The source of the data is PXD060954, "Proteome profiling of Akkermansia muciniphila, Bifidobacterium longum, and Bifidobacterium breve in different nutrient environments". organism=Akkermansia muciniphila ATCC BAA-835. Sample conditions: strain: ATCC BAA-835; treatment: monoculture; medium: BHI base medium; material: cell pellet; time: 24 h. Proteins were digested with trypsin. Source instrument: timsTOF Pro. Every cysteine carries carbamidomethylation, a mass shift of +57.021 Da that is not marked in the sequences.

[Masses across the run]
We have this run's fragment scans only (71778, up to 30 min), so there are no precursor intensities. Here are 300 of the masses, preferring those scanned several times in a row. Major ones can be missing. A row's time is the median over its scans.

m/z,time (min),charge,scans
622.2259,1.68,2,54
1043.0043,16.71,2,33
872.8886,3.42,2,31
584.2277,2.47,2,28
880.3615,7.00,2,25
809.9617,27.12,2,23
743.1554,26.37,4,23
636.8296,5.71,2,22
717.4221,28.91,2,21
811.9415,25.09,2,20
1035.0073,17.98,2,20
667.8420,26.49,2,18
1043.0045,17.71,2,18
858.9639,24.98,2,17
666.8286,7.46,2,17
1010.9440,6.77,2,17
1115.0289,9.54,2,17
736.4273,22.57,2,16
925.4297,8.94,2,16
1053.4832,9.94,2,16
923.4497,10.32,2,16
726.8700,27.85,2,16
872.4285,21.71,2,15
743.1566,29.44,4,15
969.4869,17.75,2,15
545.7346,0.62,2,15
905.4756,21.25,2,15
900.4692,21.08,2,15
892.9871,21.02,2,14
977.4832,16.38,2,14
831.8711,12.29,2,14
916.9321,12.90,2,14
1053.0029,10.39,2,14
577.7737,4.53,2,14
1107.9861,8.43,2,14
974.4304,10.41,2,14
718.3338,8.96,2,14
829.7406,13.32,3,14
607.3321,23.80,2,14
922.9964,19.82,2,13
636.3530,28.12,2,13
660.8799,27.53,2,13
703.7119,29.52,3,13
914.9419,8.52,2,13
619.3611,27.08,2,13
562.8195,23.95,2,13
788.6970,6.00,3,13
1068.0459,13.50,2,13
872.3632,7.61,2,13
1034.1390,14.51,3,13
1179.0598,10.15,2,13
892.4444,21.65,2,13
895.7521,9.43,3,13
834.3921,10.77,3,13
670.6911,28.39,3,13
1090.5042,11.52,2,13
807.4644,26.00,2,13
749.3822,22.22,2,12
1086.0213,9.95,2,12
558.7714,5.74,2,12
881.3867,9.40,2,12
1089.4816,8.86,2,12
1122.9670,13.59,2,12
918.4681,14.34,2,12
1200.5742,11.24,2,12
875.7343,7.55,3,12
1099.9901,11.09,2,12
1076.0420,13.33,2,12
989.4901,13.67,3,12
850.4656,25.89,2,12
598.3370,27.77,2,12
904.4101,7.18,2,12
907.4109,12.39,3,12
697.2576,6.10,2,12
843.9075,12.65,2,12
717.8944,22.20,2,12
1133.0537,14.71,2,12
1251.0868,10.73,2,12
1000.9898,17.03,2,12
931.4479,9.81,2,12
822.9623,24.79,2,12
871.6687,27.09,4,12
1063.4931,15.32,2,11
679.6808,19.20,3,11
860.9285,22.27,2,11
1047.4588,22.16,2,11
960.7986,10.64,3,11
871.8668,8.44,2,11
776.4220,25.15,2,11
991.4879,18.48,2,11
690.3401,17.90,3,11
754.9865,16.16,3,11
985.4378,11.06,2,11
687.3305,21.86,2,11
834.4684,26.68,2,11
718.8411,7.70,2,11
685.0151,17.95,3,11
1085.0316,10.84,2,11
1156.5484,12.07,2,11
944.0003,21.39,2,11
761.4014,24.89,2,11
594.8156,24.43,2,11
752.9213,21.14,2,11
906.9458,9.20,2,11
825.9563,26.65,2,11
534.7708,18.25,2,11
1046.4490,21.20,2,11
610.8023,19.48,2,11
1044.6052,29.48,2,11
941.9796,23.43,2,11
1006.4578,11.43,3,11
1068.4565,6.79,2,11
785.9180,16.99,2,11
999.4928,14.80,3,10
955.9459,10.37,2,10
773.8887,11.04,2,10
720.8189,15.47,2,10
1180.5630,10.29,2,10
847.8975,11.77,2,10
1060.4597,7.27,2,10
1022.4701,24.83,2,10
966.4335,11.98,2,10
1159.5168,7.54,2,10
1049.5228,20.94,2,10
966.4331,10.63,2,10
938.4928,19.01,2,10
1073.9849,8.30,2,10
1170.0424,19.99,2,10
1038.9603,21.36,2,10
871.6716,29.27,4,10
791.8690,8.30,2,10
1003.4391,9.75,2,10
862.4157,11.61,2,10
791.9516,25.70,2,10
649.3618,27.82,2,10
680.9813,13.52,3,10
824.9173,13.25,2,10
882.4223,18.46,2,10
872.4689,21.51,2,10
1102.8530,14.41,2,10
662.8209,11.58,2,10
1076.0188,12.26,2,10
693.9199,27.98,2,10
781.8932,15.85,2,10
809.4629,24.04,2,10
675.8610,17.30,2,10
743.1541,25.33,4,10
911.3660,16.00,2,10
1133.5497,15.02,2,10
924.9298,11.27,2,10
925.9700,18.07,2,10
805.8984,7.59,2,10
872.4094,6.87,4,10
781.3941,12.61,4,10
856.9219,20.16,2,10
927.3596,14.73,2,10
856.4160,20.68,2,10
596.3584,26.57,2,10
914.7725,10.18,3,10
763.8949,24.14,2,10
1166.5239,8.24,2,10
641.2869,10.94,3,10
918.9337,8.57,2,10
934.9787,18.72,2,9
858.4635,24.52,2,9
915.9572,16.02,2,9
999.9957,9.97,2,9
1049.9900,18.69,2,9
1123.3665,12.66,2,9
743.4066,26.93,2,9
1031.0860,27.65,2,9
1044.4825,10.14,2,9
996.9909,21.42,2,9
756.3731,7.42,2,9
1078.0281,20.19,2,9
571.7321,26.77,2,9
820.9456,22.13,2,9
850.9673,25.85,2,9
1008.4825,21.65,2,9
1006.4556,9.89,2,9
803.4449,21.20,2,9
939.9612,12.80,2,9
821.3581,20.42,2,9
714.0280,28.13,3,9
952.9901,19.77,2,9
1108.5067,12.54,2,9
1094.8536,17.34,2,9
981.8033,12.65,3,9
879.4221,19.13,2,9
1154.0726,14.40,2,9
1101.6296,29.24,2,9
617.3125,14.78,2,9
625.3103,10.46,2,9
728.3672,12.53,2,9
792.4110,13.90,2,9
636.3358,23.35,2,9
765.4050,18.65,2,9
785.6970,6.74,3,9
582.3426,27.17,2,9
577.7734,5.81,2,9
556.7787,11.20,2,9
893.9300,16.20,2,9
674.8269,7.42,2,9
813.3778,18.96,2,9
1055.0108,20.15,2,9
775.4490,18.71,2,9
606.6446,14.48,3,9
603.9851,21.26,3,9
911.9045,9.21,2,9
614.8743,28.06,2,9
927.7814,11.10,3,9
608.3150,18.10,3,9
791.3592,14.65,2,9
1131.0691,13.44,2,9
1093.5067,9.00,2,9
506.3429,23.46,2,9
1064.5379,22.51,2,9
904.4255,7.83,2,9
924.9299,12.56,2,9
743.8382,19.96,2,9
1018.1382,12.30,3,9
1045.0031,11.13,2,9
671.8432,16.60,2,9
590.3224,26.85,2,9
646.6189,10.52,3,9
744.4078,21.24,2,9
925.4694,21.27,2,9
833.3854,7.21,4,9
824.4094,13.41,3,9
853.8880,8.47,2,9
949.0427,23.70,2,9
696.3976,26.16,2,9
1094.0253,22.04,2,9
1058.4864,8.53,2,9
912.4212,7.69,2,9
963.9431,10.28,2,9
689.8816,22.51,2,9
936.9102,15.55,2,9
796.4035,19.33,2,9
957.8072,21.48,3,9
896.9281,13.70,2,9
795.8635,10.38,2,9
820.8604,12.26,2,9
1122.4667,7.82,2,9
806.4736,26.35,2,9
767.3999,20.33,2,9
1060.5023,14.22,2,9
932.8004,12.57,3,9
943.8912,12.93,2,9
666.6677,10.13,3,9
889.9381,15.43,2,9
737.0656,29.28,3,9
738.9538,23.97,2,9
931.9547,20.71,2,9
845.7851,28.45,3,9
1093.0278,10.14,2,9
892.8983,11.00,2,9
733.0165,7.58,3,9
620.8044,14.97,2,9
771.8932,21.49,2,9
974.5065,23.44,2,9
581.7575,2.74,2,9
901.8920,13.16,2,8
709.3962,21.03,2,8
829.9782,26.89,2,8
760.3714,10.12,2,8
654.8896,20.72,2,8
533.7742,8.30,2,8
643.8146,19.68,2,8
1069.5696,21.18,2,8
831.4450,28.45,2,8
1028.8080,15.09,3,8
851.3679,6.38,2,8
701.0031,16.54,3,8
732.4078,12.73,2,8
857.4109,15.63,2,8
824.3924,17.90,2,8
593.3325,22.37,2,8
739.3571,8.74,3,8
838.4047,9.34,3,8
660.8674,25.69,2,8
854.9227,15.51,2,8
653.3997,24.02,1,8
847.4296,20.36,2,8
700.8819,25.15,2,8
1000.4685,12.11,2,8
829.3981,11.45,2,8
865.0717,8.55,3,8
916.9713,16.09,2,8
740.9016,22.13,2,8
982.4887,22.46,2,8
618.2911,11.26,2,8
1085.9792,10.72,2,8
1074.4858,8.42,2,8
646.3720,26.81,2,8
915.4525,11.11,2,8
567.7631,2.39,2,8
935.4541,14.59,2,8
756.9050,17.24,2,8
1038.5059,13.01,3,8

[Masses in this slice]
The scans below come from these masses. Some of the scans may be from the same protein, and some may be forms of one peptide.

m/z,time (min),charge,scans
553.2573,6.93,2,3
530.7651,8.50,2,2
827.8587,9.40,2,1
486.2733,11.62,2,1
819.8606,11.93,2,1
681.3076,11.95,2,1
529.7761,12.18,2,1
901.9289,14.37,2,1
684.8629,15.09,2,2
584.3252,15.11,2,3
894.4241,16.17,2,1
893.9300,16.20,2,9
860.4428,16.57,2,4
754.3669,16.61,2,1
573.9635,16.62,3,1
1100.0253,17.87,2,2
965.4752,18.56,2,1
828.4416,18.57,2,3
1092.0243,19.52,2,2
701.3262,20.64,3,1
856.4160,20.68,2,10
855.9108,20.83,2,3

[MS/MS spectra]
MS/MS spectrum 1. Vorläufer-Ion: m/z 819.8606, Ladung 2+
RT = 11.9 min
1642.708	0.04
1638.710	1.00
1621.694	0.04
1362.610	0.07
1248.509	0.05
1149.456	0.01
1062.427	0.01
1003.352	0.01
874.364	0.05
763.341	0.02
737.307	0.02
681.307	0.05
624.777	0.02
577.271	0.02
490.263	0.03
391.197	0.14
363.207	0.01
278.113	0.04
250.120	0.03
Annotation:
ion	m/z
a2+	250.120
b2+	278.113
a3+	363.207
b3+	391.197
b4+	490.263
y6+	577.271
y13++	681.307
y7+	737.307
y8+	874.364
y10+	1062.427
y11+	1149.456
p+	1638.710
First choice: NYLVSGMHCAGCAAK
Match confidence: 99%

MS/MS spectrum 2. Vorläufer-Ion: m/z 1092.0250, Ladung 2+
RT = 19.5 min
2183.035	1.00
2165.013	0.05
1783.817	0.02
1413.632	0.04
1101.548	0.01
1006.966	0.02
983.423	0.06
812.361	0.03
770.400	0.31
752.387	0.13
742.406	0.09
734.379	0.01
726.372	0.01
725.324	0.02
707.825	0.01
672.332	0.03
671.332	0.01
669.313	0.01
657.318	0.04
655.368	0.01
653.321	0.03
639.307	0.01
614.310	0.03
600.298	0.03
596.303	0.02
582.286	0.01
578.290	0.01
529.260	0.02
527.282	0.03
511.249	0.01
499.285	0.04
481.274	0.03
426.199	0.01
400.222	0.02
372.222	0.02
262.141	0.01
Annotation:
ion	m/z
y2+	262.141
a5+	372.222
b5+	400.222
b6-H2O+	481.274
b6+	499.285
b7-H2O+	596.303
b7+	614.310
b8-H2O+	653.321
b8+	671.332
y6+	725.324
a9+	742.406
b9-H2O+	752.387
b9+	770.400
y7+	812.361
y9+	983.423
y20++	1006.966
b12+	1101.548
y13+	1413.632
y17+	1783.817
p+	2183.035
First choice: GIAGTVDGVPYAVGNSGFMQDK
Match confidence: 99%

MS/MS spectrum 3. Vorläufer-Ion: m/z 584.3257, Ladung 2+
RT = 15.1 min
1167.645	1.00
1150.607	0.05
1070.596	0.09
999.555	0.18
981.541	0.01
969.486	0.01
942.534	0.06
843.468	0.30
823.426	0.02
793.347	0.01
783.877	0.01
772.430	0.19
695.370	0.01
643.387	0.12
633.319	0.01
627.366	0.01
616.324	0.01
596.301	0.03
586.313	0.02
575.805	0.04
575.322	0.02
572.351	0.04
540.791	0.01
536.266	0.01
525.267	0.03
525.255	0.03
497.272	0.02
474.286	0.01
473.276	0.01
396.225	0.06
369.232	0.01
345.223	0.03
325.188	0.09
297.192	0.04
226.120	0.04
Annotation:
ion	m/z
b3+	226.120
a4+	297.192
b4+	325.188
y3+	345.223
b5+	396.225
y4+	473.276
a6+	497.272
b6+	525.267
y5+	572.351
p-H2O++	575.322
p-NH3++	575.805
b7+	596.301
y6+	643.387
b8+	695.370
y7+	772.430
b9+	823.426
y8+	843.468
y9+	942.534
y10-H2O+	981.541
y10+	999.555
y11+	1070.596
p+	1167.645
First choice: PAGVAEAVQLGR
Match confidence: 99%

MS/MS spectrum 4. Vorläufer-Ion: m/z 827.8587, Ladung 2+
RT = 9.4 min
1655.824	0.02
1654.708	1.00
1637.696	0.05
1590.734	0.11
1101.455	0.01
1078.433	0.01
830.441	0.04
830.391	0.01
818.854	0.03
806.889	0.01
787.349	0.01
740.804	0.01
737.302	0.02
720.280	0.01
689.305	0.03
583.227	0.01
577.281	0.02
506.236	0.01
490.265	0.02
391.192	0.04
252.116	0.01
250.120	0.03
Compared with scan 1, the neutral mass is about 16.00 Da heavier. The peaks in common include that scan's b3+, b4+, y6+ and y7+. Moved by the same mass, divided by the ion's charge: that scan's y13++ to 689.305.
Annotation:
ion	m/z
a2+	250.120
b3+	391.192
b4+	490.265
y5+	506.236
y6+	577.281
y11++	583.227
y13++	689.305
y7-NH3+	720.280
y7+	737.302
p-H2O++	818.854
b9+	1078.433
y11-CH4SO+	1101.455
p+	1654.708
First choice: NYLVSGM(ox)HCAGCAAK
Match confidence: 90%

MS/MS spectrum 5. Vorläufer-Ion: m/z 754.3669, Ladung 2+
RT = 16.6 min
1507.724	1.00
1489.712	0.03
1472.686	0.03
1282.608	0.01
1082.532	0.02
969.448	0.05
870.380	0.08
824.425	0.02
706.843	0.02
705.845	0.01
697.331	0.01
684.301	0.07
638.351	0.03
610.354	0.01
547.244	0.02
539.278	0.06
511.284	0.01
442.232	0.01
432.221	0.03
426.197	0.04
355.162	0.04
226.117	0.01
Annotation:
ion	m/z
b2+	226.117
b3+	355.162
b4+	426.197
y4+	432.221
a5+	511.284
b5+	539.278
y5+	547.244
a6+	610.354
b6+	638.351
y6+	684.301
y12-NH3++	697.331
y12++	705.845
b7+	824.425
y7+	870.380
y8+	969.448
y9+	1082.532
y11+	1282.608
p+	1507.724
First choice: PQEALVWHDGAER
Match confidence: 99%

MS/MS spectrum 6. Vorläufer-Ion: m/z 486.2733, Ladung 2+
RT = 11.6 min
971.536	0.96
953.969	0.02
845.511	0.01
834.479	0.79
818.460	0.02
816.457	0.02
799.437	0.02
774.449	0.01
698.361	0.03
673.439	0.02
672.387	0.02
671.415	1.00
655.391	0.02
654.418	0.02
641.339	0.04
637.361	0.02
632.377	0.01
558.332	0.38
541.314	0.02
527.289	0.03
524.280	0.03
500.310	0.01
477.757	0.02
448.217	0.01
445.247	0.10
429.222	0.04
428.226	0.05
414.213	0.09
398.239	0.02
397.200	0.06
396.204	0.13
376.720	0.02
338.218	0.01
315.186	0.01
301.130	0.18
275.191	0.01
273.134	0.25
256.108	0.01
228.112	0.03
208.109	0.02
Annotation:
ion	m/z
a2+	273.134
b2+	301.130
b3-H2O+	396.204
internal LING	398.239
b3+	414.213
y4-NH3+	428.226
y4+	445.247
p-NH3++	477.757
b4+	527.289
y5-NH3+	541.314
y5+	558.332
b5+	641.339
y6+	671.415
b6+	698.361
y7+	834.479
p+	971.536
First choice: HYLINGVR
Match confidence: 99%

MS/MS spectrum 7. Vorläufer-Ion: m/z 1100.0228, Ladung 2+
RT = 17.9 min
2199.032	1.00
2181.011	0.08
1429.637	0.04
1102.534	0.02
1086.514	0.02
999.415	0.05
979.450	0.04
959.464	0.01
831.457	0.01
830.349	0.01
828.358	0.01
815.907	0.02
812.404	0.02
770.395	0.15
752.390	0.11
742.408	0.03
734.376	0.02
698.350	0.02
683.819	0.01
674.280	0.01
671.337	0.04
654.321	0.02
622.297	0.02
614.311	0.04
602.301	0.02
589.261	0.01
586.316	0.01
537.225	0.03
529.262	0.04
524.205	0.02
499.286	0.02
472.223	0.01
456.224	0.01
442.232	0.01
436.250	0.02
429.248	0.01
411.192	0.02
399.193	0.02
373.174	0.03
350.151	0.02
Compared with scan 2, the neutral mass is about 16.00 Da heavier. Shared peaks include that scan's b6+, b7+, b8+ and b9+. Moved by the same mass: that scan's y7+ to 828.358, y9+ to 999.415, y13+ to 1429.637.
Annotation:
ion	m/z
y3-NH3+	373.174
b6+	499.286
y4+	537.225
a7+	586.316
b7+	614.311
b8+	671.337
a9+	742.408
b9-H2O+	752.390
b9+	770.395
y7+	828.358
y19++	979.450
y9+	999.415
y13+	1429.637
p+	2199.032
First choice: GIAGTVDGVPYAVGNSGFM(ox)QDK
Match confidence: 90%

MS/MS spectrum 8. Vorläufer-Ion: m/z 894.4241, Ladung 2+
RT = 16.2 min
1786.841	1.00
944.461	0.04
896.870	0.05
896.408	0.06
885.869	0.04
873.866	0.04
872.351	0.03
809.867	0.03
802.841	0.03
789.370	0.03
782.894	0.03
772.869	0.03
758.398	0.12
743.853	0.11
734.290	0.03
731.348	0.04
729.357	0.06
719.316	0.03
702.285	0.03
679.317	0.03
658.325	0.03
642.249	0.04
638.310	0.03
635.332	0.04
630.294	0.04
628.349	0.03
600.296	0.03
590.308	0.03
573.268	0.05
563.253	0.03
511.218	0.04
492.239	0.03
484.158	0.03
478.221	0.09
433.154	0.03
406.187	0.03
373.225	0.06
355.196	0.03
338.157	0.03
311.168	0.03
Annotation:
ion	m/z
y3+	406.187
b6+	573.268
y5+	590.308
b7+	630.294
b8+	729.357
y15++	743.853
y7+	758.398
y9+	944.461
First choice: VAMVGDGVN(deam)DAPALACAR
Match confidence: 90%

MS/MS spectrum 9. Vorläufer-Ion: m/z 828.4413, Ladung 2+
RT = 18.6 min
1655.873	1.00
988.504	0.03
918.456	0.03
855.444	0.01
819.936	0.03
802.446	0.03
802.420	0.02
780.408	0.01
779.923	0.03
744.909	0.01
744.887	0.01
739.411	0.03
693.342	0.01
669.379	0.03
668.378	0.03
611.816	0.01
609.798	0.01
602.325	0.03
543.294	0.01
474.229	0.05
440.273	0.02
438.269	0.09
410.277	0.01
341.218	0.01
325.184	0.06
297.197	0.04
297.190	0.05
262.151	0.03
Annotation:
ion	m/z
y2+	262.151
a4+	297.190
b4+	325.184
internal AGVI	341.218
a5+	410.277
b5+	438.269
y4+	474.229
y5+	602.325
b7+	668.378
b8+	739.411
y15++	779.923
y7+	802.446
p-NH3++	819.936
y9+	988.504
p+	1655.873
First choice: PAGVIMVADSLKPDSR
Match confidence: 99%

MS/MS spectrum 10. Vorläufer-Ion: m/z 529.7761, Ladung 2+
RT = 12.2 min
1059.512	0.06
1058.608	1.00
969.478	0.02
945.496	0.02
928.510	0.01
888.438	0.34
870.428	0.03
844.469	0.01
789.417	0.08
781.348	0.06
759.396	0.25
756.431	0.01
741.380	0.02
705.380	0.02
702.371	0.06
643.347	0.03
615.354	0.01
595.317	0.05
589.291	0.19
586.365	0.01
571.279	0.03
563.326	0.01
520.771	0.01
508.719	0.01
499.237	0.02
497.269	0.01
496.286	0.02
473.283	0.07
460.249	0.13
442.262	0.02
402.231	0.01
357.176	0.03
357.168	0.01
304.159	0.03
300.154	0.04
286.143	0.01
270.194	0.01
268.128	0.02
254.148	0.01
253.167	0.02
Annotation:
ion	m/z
y5-H2O++	286.143
b3+	300.154
y2+	304.159
b4+	357.176
y4+	460.249
p-H2O++	520.771
y5-H2O+	571.279
y5+	589.291
y6+	702.371
y7-H2O+	741.380
y7+	759.396
y8-H2O+	870.428
y8+	888.438
First choice: AVEGLEGVER
Match confidence: 99%

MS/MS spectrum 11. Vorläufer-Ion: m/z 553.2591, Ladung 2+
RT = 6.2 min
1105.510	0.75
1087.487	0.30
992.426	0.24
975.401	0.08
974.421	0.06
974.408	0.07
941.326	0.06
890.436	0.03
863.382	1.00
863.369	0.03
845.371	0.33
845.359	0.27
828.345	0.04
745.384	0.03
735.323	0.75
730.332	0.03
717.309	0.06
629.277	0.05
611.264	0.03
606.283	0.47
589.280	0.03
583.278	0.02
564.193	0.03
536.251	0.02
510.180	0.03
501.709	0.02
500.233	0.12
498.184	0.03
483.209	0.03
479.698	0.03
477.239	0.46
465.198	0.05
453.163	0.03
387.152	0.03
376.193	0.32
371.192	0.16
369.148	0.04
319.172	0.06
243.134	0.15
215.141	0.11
Annotation:
ion	m/z
a2+	215.141
b2+	243.134
y3+	319.172
b3+	371.192
y4+	376.193
internal EQE	387.152
y5+	477.239
b4-NH3+	483.209
b4+	500.233
y6+	606.283
b5-H2O+	611.264
b5+	629.277
y7-H2O+	717.309
b6+	730.332
y7+	735.323
y8-H2O+	845.371
y8+	863.382
y9-H2O+	974.421
y9-NH3+	975.401
y9+	992.426
p+	1105.510
First choice: LEQEETGGSR
Match confidence: 99%

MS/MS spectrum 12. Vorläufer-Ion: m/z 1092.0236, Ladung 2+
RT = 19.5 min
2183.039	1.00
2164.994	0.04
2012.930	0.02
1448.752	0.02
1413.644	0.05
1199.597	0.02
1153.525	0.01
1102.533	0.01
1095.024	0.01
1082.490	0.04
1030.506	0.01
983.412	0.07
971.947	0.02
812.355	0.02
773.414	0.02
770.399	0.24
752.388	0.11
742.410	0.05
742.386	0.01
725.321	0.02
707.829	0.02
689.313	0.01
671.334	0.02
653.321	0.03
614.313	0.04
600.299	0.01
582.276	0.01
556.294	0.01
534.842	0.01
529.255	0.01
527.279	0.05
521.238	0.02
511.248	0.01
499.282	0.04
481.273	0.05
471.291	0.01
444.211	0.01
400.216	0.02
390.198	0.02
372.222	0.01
Same precursor as scan 2 and at about the same time. The peaks in common include scan 2's b6+, b7+, b8+, b9+, y6+, y7+, y9+ and y13+.
Annotation:
ion	m/z
a5+	372.222
y3+	390.198
b5+	400.216
a6+	471.291
b6-H2O+	481.273
b6+	499.282
y4+	521.238
b7+	614.313
b8-H2O+	653.321
b8+	671.334
y6+	725.321
a9+	742.410
b9-H2O+	752.388
b9+	770.399
y7+	812.355
y9+	983.412
b11+	1030.506
y10+	1082.490
y11+	1153.525
y13+	1413.644
y20+	2012.930
p+	2183.039
First choice: GIAGTVDGVPYAVGNSGFMQDK
Match confidence: 99%

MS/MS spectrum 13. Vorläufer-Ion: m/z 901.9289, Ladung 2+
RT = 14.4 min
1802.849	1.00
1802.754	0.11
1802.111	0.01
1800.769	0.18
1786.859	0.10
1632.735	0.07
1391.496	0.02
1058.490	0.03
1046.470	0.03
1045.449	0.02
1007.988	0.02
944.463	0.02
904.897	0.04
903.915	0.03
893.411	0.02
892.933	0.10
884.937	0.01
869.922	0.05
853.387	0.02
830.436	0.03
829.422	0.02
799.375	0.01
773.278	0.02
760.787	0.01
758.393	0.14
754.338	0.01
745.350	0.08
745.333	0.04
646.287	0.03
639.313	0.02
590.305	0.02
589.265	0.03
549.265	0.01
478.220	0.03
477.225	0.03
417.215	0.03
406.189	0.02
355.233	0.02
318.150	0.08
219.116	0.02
Against scan 8, the neutral mass is about 15.01 Da heavier. Recurring here: that scan's y3+, y5+, y7+ and y9+.
Annotation:
ion	m/z
b3+	318.150
y3+	406.189
b4+	417.215
y4+	477.225
b6+	589.265
y5+	590.305
b7+	646.287
b8+	745.350
y7+	758.393
y8+	829.422
p-CH4SO++	869.922
p-H2O++	892.933
p-NH3++	893.411
y9+	944.463
b11+	1045.449
y10+	1058.490
y16+	1632.735
p+	1802.849
First choice: VAM(ox)VGDGVNDAPALACAR
Match confidence: 99%

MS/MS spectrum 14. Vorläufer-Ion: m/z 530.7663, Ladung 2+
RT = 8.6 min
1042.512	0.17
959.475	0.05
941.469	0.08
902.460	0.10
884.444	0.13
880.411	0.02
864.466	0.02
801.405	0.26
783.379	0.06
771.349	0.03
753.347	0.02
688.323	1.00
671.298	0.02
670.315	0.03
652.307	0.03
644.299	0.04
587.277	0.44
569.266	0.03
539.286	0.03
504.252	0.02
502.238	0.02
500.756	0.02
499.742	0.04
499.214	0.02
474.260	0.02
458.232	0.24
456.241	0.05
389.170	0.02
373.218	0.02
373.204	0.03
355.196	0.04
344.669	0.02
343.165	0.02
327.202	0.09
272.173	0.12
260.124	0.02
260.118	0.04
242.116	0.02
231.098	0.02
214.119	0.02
Annotation:
ion	m/z
internal TE	231.098
b3-H2O+	242.116
b3+	260.124
y2+	272.173
y6++	344.669
b4-H2O+	355.196
b4+	373.204
b5-H2O+	456.241
y4+	458.232
b5+	474.260
y5-H2O+	569.266
y5+	587.277
y6-H2O+	670.315
y6-NH3+	671.298
y6+	688.323
b8-H2O+	771.349
y7+	801.405
y8-H2O+	884.444
y8+	902.460
y9-H2O+	941.469
y9+	959.475
First choice: TGTLTEGEPR
Match confidence: 99%

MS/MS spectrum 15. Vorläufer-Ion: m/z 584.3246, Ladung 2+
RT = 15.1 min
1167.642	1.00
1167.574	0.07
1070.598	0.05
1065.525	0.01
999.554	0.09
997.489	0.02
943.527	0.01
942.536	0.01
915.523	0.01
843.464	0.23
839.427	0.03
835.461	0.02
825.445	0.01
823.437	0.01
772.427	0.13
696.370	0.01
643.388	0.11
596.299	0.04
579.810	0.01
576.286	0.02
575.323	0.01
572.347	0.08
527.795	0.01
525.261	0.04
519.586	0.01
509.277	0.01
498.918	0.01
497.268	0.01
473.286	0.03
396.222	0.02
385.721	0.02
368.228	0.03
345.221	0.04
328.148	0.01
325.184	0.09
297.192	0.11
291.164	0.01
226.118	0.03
Same precursor as scan 3 and at about the same time. The peaks in common include scan 3's y4+, y5+, y6+, y7+, y8+, y9+, y10+ and y11+.
Annotation:
ion	m/z
b3+	226.118
a4+	297.192
b4+	325.184
y3+	345.221
a5+	368.228
b5+	396.222
y4+	473.286
a6+	497.268
b6+	525.261
y5+	572.347
p-H2O++	575.323
b7+	596.299
y6+	643.388
y7+	772.427
b9+	823.437
y8-H2O+	825.445
y8+	843.464
y9+	942.536
y10+	999.554
y11+	1070.598
p+	1167.642
First choice: PAGVAEAVQLGR
Match confidence: 99%

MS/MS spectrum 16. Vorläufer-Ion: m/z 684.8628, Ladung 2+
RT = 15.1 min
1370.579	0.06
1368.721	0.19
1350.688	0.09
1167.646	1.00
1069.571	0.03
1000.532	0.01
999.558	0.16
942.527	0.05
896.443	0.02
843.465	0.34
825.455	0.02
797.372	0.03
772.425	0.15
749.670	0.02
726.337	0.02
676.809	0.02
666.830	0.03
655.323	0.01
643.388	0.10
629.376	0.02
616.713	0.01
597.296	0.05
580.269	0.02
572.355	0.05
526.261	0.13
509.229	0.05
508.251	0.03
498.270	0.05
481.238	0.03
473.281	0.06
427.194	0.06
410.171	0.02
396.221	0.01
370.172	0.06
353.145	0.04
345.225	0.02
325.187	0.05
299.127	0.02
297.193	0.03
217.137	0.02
Against scan 3, this peptide measures about 201.07 Da heavier. Recurring here: scan 3's y3+, y4+, y5+, y6+, y7+, y8+, y9+ and y10+. Shifted by that mass: that scan's b3+ to 427.194 (b5+ here), b4+ to 526.261 (b6+ here), b5+ to 597.296 (b7+ here), b6+ to 726.337 (b8+ here), b7+ to 797.372 (b9+ here).
Annotation:
ion	m/z
internal PAGV	325.187
y3+	345.225
b4-NH3+	353.145
b4+	370.172
internal PAGVA	396.221
b5-NH3+	410.171
b5+	427.194
y4+	473.281
b6-H2O+	508.251
b6-NH3+	509.229
b6+	526.261
y5+	572.355
b7-NH3+	580.269
b7+	597.296
y6+	643.388
b8+	726.337
y7+	772.425
b9+	797.372
y8-H2O+	825.455
y8+	843.465
b10+	896.443
y9+	942.527
y10+	999.558
y12+	1167.646
p+	1368.721
First choice: SNPAGVAEAVQLGR
Match confidence: 99%

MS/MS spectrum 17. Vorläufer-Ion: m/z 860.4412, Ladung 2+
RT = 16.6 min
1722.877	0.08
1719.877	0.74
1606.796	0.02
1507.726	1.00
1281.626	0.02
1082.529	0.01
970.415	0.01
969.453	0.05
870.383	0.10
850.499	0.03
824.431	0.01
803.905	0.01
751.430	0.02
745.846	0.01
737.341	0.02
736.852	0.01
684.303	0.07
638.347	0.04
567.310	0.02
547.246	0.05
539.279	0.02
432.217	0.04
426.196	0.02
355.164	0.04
Relative to scan 5, this peptide measures about 212.15 Da heavier. Shared peaks include that scan's y4+, y5+, y6+, y7+, y8+ and y9+. Moved by the same mass: scan 5's b3+ to 567.310 (b5+ here), b4+ to 638.347 (b6+ here), b5+ to 751.430 (b7+ here), b6+ to 850.499 (b8+ here).
Annotation:
ion	m/z
internal PQEA	426.196
y4+	432.217
internal PQEAL	539.279
y5+	547.246
b5+	567.310
b6+	638.347
y6+	684.303
y13-NH3++	745.846
b7+	751.430
y14++	803.905
b8+	850.499
y7+	870.383
y8+	969.453
y9+	1082.529
y13+	1507.726
y14+	1606.796
p+	1719.877
First choice: LVPQEALVWHDGAER
Match confidence: 98%

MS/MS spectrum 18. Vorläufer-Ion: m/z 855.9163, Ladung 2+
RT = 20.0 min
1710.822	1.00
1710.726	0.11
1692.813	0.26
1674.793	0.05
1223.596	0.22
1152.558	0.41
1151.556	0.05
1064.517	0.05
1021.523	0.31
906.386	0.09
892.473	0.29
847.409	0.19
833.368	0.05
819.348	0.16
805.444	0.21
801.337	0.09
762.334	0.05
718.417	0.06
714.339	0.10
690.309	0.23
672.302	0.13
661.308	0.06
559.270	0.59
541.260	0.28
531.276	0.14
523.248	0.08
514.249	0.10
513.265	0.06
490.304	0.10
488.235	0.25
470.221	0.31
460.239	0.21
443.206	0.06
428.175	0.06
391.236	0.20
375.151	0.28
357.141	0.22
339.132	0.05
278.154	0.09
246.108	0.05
Annotation:
ion	m/z
b3+	246.108
y2+	278.154
b4-H2O+	357.141
b4+	375.151
y3+	391.236
a5+	460.239
b5-H2O+	470.221
b5+	488.235
y4+	490.304
a6+	531.276
b6-H2O+	541.260
b6+	559.270
b7-H2O+	672.302
b7+	690.309
y6+	718.417
b8-H2O+	801.337
y7+	805.444
b8+	819.348
p-NH3++	847.409
y8+	892.473
b9+	906.386
y9+	1021.523
y10+	1152.558
y11+	1223.596
p+	1710.822
First choice: SGTELAMESSDIVLMK
Match confidence: 99%

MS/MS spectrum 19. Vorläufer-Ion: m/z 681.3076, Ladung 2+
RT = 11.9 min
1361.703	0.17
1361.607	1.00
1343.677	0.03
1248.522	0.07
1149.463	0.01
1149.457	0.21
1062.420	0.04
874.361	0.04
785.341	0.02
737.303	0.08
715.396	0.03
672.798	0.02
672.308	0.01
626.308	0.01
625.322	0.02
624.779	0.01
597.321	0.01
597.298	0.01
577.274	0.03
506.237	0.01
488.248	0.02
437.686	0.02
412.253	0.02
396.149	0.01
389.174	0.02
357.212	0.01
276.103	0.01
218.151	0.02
Against scan 1, this peptide measures about 277.11 Da lighter. Recurring here: that scan's y6+, y7+, y8+, y10+ and y11+.
Annotation:
ion	m/z
y2+	218.151
b4+	357.212
y8++	437.686
b5+	488.248
y5+	506.237
y6+	577.274
p-H2O++	672.308
p-NH3++	672.798
y7+	737.303
b7+	785.341
y8+	874.361
y10+	1062.420
y11+	1149.463
y12+	1248.522
p+	1361.607
First choice: LVSGMHCAGCAAK
Match confidence: 99%

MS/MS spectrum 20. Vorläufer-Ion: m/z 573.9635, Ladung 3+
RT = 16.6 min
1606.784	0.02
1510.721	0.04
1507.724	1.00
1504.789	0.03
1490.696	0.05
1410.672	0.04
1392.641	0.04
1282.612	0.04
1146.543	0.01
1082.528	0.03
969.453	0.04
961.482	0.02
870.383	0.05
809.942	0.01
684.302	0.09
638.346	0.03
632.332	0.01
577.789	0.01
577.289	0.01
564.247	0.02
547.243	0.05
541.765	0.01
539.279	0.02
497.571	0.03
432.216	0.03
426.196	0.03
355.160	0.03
The same neutral mass as scan 17, in a different charge state and at about the same time. Shared peaks include scan 17's y4+, y5+, y6+, y7+, y8+, y9+, y13+ and y14+.
Annotation:
ion	m/z
internal PQE	355.160
internal PQEA	426.196
y4+	432.216
internal PQEAL	539.279
y9++	541.765
y5+	547.243
y10++	577.289
y10++ isotope	577.789
b6+	638.346
y6+	684.302
y7+	870.383
y8+	969.453
y9+	1082.528
y11+	1282.612
y12-H2O+	1392.641
y12+	1410.672
y13-NH3+	1490.696
y13+	1507.724
y14+	1606.784
First choice: LVPQEALVWHDGAER
Match confidence: 99%

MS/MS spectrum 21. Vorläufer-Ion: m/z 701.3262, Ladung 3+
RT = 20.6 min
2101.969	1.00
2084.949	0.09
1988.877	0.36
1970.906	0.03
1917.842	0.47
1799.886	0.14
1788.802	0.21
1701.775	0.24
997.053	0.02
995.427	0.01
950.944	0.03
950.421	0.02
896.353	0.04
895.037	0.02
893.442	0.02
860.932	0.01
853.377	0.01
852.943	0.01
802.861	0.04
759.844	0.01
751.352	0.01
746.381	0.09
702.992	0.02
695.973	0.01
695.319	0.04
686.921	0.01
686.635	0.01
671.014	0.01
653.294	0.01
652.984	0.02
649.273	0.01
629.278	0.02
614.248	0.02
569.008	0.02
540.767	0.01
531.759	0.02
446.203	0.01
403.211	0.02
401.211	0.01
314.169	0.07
Annotation:
ion	m/z
b3+	314.169
p-H2O+++	695.319
y7+	746.381
y13++	802.861
y8+	893.442
y16-H2O++	950.421
y14+	1701.775
y15+	1788.802
y16+	1917.842
y17+	1988.877
p+	2101.969
First choice: IAESPSWDHWFGTDQLGR
Match confidence: 90%

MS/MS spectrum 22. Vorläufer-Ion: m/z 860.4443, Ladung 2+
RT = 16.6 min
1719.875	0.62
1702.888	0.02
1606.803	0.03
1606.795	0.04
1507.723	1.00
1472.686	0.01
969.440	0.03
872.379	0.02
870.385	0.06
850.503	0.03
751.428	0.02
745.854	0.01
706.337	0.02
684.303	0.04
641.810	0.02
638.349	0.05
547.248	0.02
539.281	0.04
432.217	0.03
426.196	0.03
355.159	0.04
The same neutral mass as scan 20, in a different charge state and at about the same time. Shared peaks include scan 20's b6+, y4+, y5+, y6+, y7+, y8+, y13+ and y14+.
Annotation:
ion	m/z
internal PQE	355.159
internal PQEA	426.196
y4+	432.217
internal PQEAL	539.281
y5+	547.248
b6+	638.349
y11++	641.810
y6+	684.303
y13-NH3++	745.854
b7+	751.428
b8+	850.503
y7+	870.385
y8+	969.440
y13+	1507.723
y14+	1606.795
p+	1719.875
First choice: LVPQEALVWHDGAER
Match confidence: 99%

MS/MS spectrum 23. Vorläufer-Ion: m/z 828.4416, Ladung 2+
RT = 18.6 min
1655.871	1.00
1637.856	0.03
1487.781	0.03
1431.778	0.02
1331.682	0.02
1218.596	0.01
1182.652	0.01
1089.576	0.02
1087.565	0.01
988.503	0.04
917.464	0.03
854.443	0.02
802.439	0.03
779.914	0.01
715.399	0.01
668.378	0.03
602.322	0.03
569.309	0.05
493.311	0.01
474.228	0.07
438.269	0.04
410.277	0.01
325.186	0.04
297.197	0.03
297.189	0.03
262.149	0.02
Same precursor as scan 9 and at about the same time. The peaks in common include that scan's b5+, b7+, y2+, y4+, y5+, y7+, y9+ and y15++.
Annotation:
ion	m/z
y2+	262.149
a4+	297.189
b4+	325.186
a5+	410.277
b5+	438.269
y4+	474.228
b6+	569.309
y5+	602.322
b7+	668.378
y6+	715.399
y15++	779.914
y7+	802.439
b9+	854.443
y8+	917.464
y9+	988.503
y10+	1087.565
b12+	1182.652
y11+	1218.596
y12+	1331.682
y14+	1487.781
p+	1655.871
First choice: PAGVIMVADSLKPDSR
Match confidence: 99%

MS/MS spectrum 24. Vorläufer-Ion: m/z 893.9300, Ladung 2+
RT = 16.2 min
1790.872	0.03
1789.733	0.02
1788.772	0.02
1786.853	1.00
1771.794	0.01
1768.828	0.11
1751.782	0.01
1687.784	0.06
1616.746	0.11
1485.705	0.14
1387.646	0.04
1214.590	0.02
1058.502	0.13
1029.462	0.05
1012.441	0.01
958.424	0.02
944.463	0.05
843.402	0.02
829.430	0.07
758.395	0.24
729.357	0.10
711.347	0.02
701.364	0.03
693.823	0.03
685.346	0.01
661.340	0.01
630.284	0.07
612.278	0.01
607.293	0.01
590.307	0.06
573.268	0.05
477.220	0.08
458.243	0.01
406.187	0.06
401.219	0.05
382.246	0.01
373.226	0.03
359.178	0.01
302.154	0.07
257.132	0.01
Relative to scan 8, this peptide measures about 0.99 Da lighter. Shared peaks include scan 8's b6+, b7+, b8+, y3+, y5+, y7+ and y9+.
Annotation:
ion	m/z
b3+	302.154
a4+	373.226
b4+	401.219
y3+	406.187
b5+	458.243
y4+	477.220
b6+	573.268
y5+	590.307
b7-H2O+	612.278
b7+	630.284
y6+	661.340
y14++	693.823
a8+	701.364
b8-H2O+	711.347
b8+	729.357
y7+	758.395
y8+	829.430
b9+	843.402
y9+	944.463
b10+	958.424
b11-NH3+	1012.441
b11+	1029.462
y10+	1058.502
y12+	1214.590
y15+	1485.705
y16+	1616.746
y17+	1687.784
p+	1786.853
First choice: VAMVGDGVNDAPALACAR
Match confidence: 99%

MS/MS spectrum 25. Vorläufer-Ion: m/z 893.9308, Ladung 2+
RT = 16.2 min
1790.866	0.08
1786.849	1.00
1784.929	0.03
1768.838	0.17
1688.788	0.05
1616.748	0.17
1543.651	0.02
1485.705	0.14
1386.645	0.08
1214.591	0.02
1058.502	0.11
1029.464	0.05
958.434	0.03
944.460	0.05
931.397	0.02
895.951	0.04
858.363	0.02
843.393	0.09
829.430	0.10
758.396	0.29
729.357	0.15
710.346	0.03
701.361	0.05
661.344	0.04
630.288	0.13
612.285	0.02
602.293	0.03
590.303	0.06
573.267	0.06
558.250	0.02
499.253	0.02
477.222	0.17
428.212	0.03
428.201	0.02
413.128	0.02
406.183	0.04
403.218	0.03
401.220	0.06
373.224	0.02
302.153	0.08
The same precursor as scan 24 and at about the same time. Recurring here: that scan's y6+, y7+, y8+, y9+, y10+, y12+, y15+ and y16+.
Annotation:
ion	m/z
b3+	302.153
a4+	373.224
b4+	401.220
y3+	406.183
y4+	477.222
b6+	573.267
y5+	590.303
a7+	602.293
b7-H2O+	612.285
b7+	630.288
y6+	661.344
a8+	701.361
b8+	729.357
y7+	758.396
y8+	829.430
b9+	843.393
y9+	944.460
b10+	958.434
b11+	1029.464
y10+	1058.502
y12+	1214.591
y14+	1386.645
y15+	1485.705
y16+	1616.748
p+	1786.849
First choice: VAMVGDGVNDAPALACAR
Match confidence: 99%

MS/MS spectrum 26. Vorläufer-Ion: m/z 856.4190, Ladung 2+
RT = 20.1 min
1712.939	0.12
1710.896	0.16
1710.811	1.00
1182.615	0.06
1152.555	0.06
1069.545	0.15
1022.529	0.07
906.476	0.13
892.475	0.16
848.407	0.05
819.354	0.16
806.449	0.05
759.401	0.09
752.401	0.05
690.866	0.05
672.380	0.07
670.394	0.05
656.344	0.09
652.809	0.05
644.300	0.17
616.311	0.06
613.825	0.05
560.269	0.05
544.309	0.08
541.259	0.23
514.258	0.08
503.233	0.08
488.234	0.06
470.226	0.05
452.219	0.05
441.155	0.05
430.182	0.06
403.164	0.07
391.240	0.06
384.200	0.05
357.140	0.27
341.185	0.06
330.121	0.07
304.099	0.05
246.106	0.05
Annotation:
ion	m/z
b3+	246.106
b4-H2O+	357.140
y3+	391.240
b5-H2O+	470.226
b5+	488.234
b6-H2O+	541.259
b8+	819.354
y8+	892.475
y10+	1152.555
p+	1710.811
First choice: SGTELAMESSDIVLMK as its M+1 isotope
Match confidence: 90%

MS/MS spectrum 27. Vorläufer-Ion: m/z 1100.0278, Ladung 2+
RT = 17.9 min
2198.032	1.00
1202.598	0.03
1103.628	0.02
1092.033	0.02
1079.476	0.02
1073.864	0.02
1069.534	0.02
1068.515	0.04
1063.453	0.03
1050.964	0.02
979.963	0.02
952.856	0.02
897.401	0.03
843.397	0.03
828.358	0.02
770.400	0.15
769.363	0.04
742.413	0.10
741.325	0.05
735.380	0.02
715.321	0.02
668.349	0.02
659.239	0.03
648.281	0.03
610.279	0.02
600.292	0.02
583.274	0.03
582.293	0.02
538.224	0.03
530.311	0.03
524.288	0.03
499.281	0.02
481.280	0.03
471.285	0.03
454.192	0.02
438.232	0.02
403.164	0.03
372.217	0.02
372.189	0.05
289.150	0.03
The same precursor as scan 7 and at about the same time. Recurring here: scan 7's b6+, b9+ and y7+.
Annotation:
ion	m/z
y3-H2O+	372.189
b6-H2O+	481.280
b6+	499.281
y13++	715.321
y6+	741.325
b9+	770.400
y7+	828.358
First choice: GIAGTVDGVPYAVGNSGFM(ox)QDK
Match confidence: 60%

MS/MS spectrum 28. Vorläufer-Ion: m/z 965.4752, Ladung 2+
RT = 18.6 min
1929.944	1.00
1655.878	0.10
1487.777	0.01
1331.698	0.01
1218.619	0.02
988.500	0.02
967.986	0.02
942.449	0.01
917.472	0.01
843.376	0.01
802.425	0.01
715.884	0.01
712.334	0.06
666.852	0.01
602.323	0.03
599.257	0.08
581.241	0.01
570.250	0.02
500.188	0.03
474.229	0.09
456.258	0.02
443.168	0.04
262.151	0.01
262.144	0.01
Against scan 23, the neutral mass is about 274.07 Da heavier. Shared peaks include scan 23's y2+, y4+, y5+, y8+, y9+, y11+, y12+ and y14+. Shifted by that mass: scan 23's b4+ to 599.257 (b7+ here), b5+ to 712.334 (b8+ here), b6+ to 843.376 (b9+ here), b7+ to 942.449 (b10+ here).
Annotation:
ion	m/z
y2+	262.151
b5+	443.168
y4+	474.229
b6+	500.188
b7-H2O+	581.241
b7+	599.257
y5+	602.323
b8+	712.334
y13++	715.884
b9+	843.376
y8+	917.472
b10+	942.449
y9+	988.500
y11+	1218.619
y12+	1331.698
y14+	1487.777
y16+	1655.878
p+	1929.944
First choice: GGCPAGVIMVADSLKPDSR
Match confidence: 99%

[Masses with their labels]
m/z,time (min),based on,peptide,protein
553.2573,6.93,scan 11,LEQEETGGSR,Heavy metal translocating P-type ATPase (B2UQH4)
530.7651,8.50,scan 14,TGTLTEGEPR,Heavy metal translocating P-type ATPase (B2UQH4)
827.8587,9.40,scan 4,NYLVSGM(ox)HCAGCAAK,Heavy metal translocating P-type ATPase (B2UQH4)
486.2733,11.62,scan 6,HYLINGVR,Heavy metal translocating P-type ATPase (B2UQH4)
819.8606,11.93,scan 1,NYLVSGMHCAGCAAK,Heavy metal translocating P-type ATPase (B2UQH4)
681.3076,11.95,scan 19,LVSGMHCAGCAAK,Heavy metal translocating P-type ATPase (B2UQH4)
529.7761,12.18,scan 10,AVEGLEGVER,Heavy metal translocating P-type ATPase (B2UQH4)
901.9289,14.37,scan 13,VAM(ox)VGDGVNDAPALACAR,Heavy metal translocating P-type ATPase (B2UQH4)
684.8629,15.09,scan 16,SNPAGVAEAVQLGR,Heavy metal translocating P-type ATPase (B2UQH4)
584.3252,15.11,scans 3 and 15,PAGVAEAVQLGR,Heavy metal translocating P-type ATPase (B2UQH4)
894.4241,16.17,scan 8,VAMVGDGVN(deam)DAPALACAR,Heavy metal translocating P-type ATPase (B2UQH4)
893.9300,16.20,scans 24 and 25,VAMVGDGVNDAPALACAR,Heavy metal translocating P-type ATPase (B2UQH4)
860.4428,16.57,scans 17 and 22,LVPQEALVWHDGAER,Heavy metal translocating P-type ATPase (B2UQH4)
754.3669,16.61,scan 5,PQEALVWHDGAER,Heavy metal translocating P-type ATPase (B2UQH4)
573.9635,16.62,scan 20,LVPQEALVWHDGAER,Heavy metal translocating P-type ATPase (B2UQH4)
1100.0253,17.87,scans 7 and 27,GIAGTVDGVPYAVGNSGFM(ox)QDK,Heavy metal translocating P-type ATPase (B2UQH4)
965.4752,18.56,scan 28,GGCPAGVIMVADSLKPDSR,Heavy metal translocating P-type ATPase (B2UQH4)
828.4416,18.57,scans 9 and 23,PAGVIMVADSLKPDSR,Heavy metal translocating P-type ATPase (B2UQH4)
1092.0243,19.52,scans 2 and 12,GIAGTVDGVPYAVGNSGFMQDK,Heavy metal translocating P-type ATPase (B2UQH4)
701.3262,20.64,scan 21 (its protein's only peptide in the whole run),IAESPSWDHWFGTDQLGR,Oligopeptide transport system permease protein OppC (B2ULU3) (rests on one peptide)
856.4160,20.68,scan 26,SGTELAMESSDIVLMK as its M+1 isotope,Heavy metal translocating P-type ATPase (B2UQH4)
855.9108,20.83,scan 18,SGTELAMESSDIVLMK,Heavy metal translocating P-type ATPase (B2UQH4)

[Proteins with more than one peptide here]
- Scans 1, 2, 3, 4, 5, 6, 7, 8, 9, 10, 11, 12, 13, 14, 15, 16, 17, 18, 19, 20, 22, 23, 24, 25, 26 and 28: 15 peptides of Heavy metal translocating P-type ATPase (Amuc_0876, B2UQH4). These scans cover residues 5-19, 23-32, 85-94, 145-152, 231-245, 434-443, 501-522, 549-567, 626-643 and 650-679 of its 750 residues. Scan 27 may belong here too.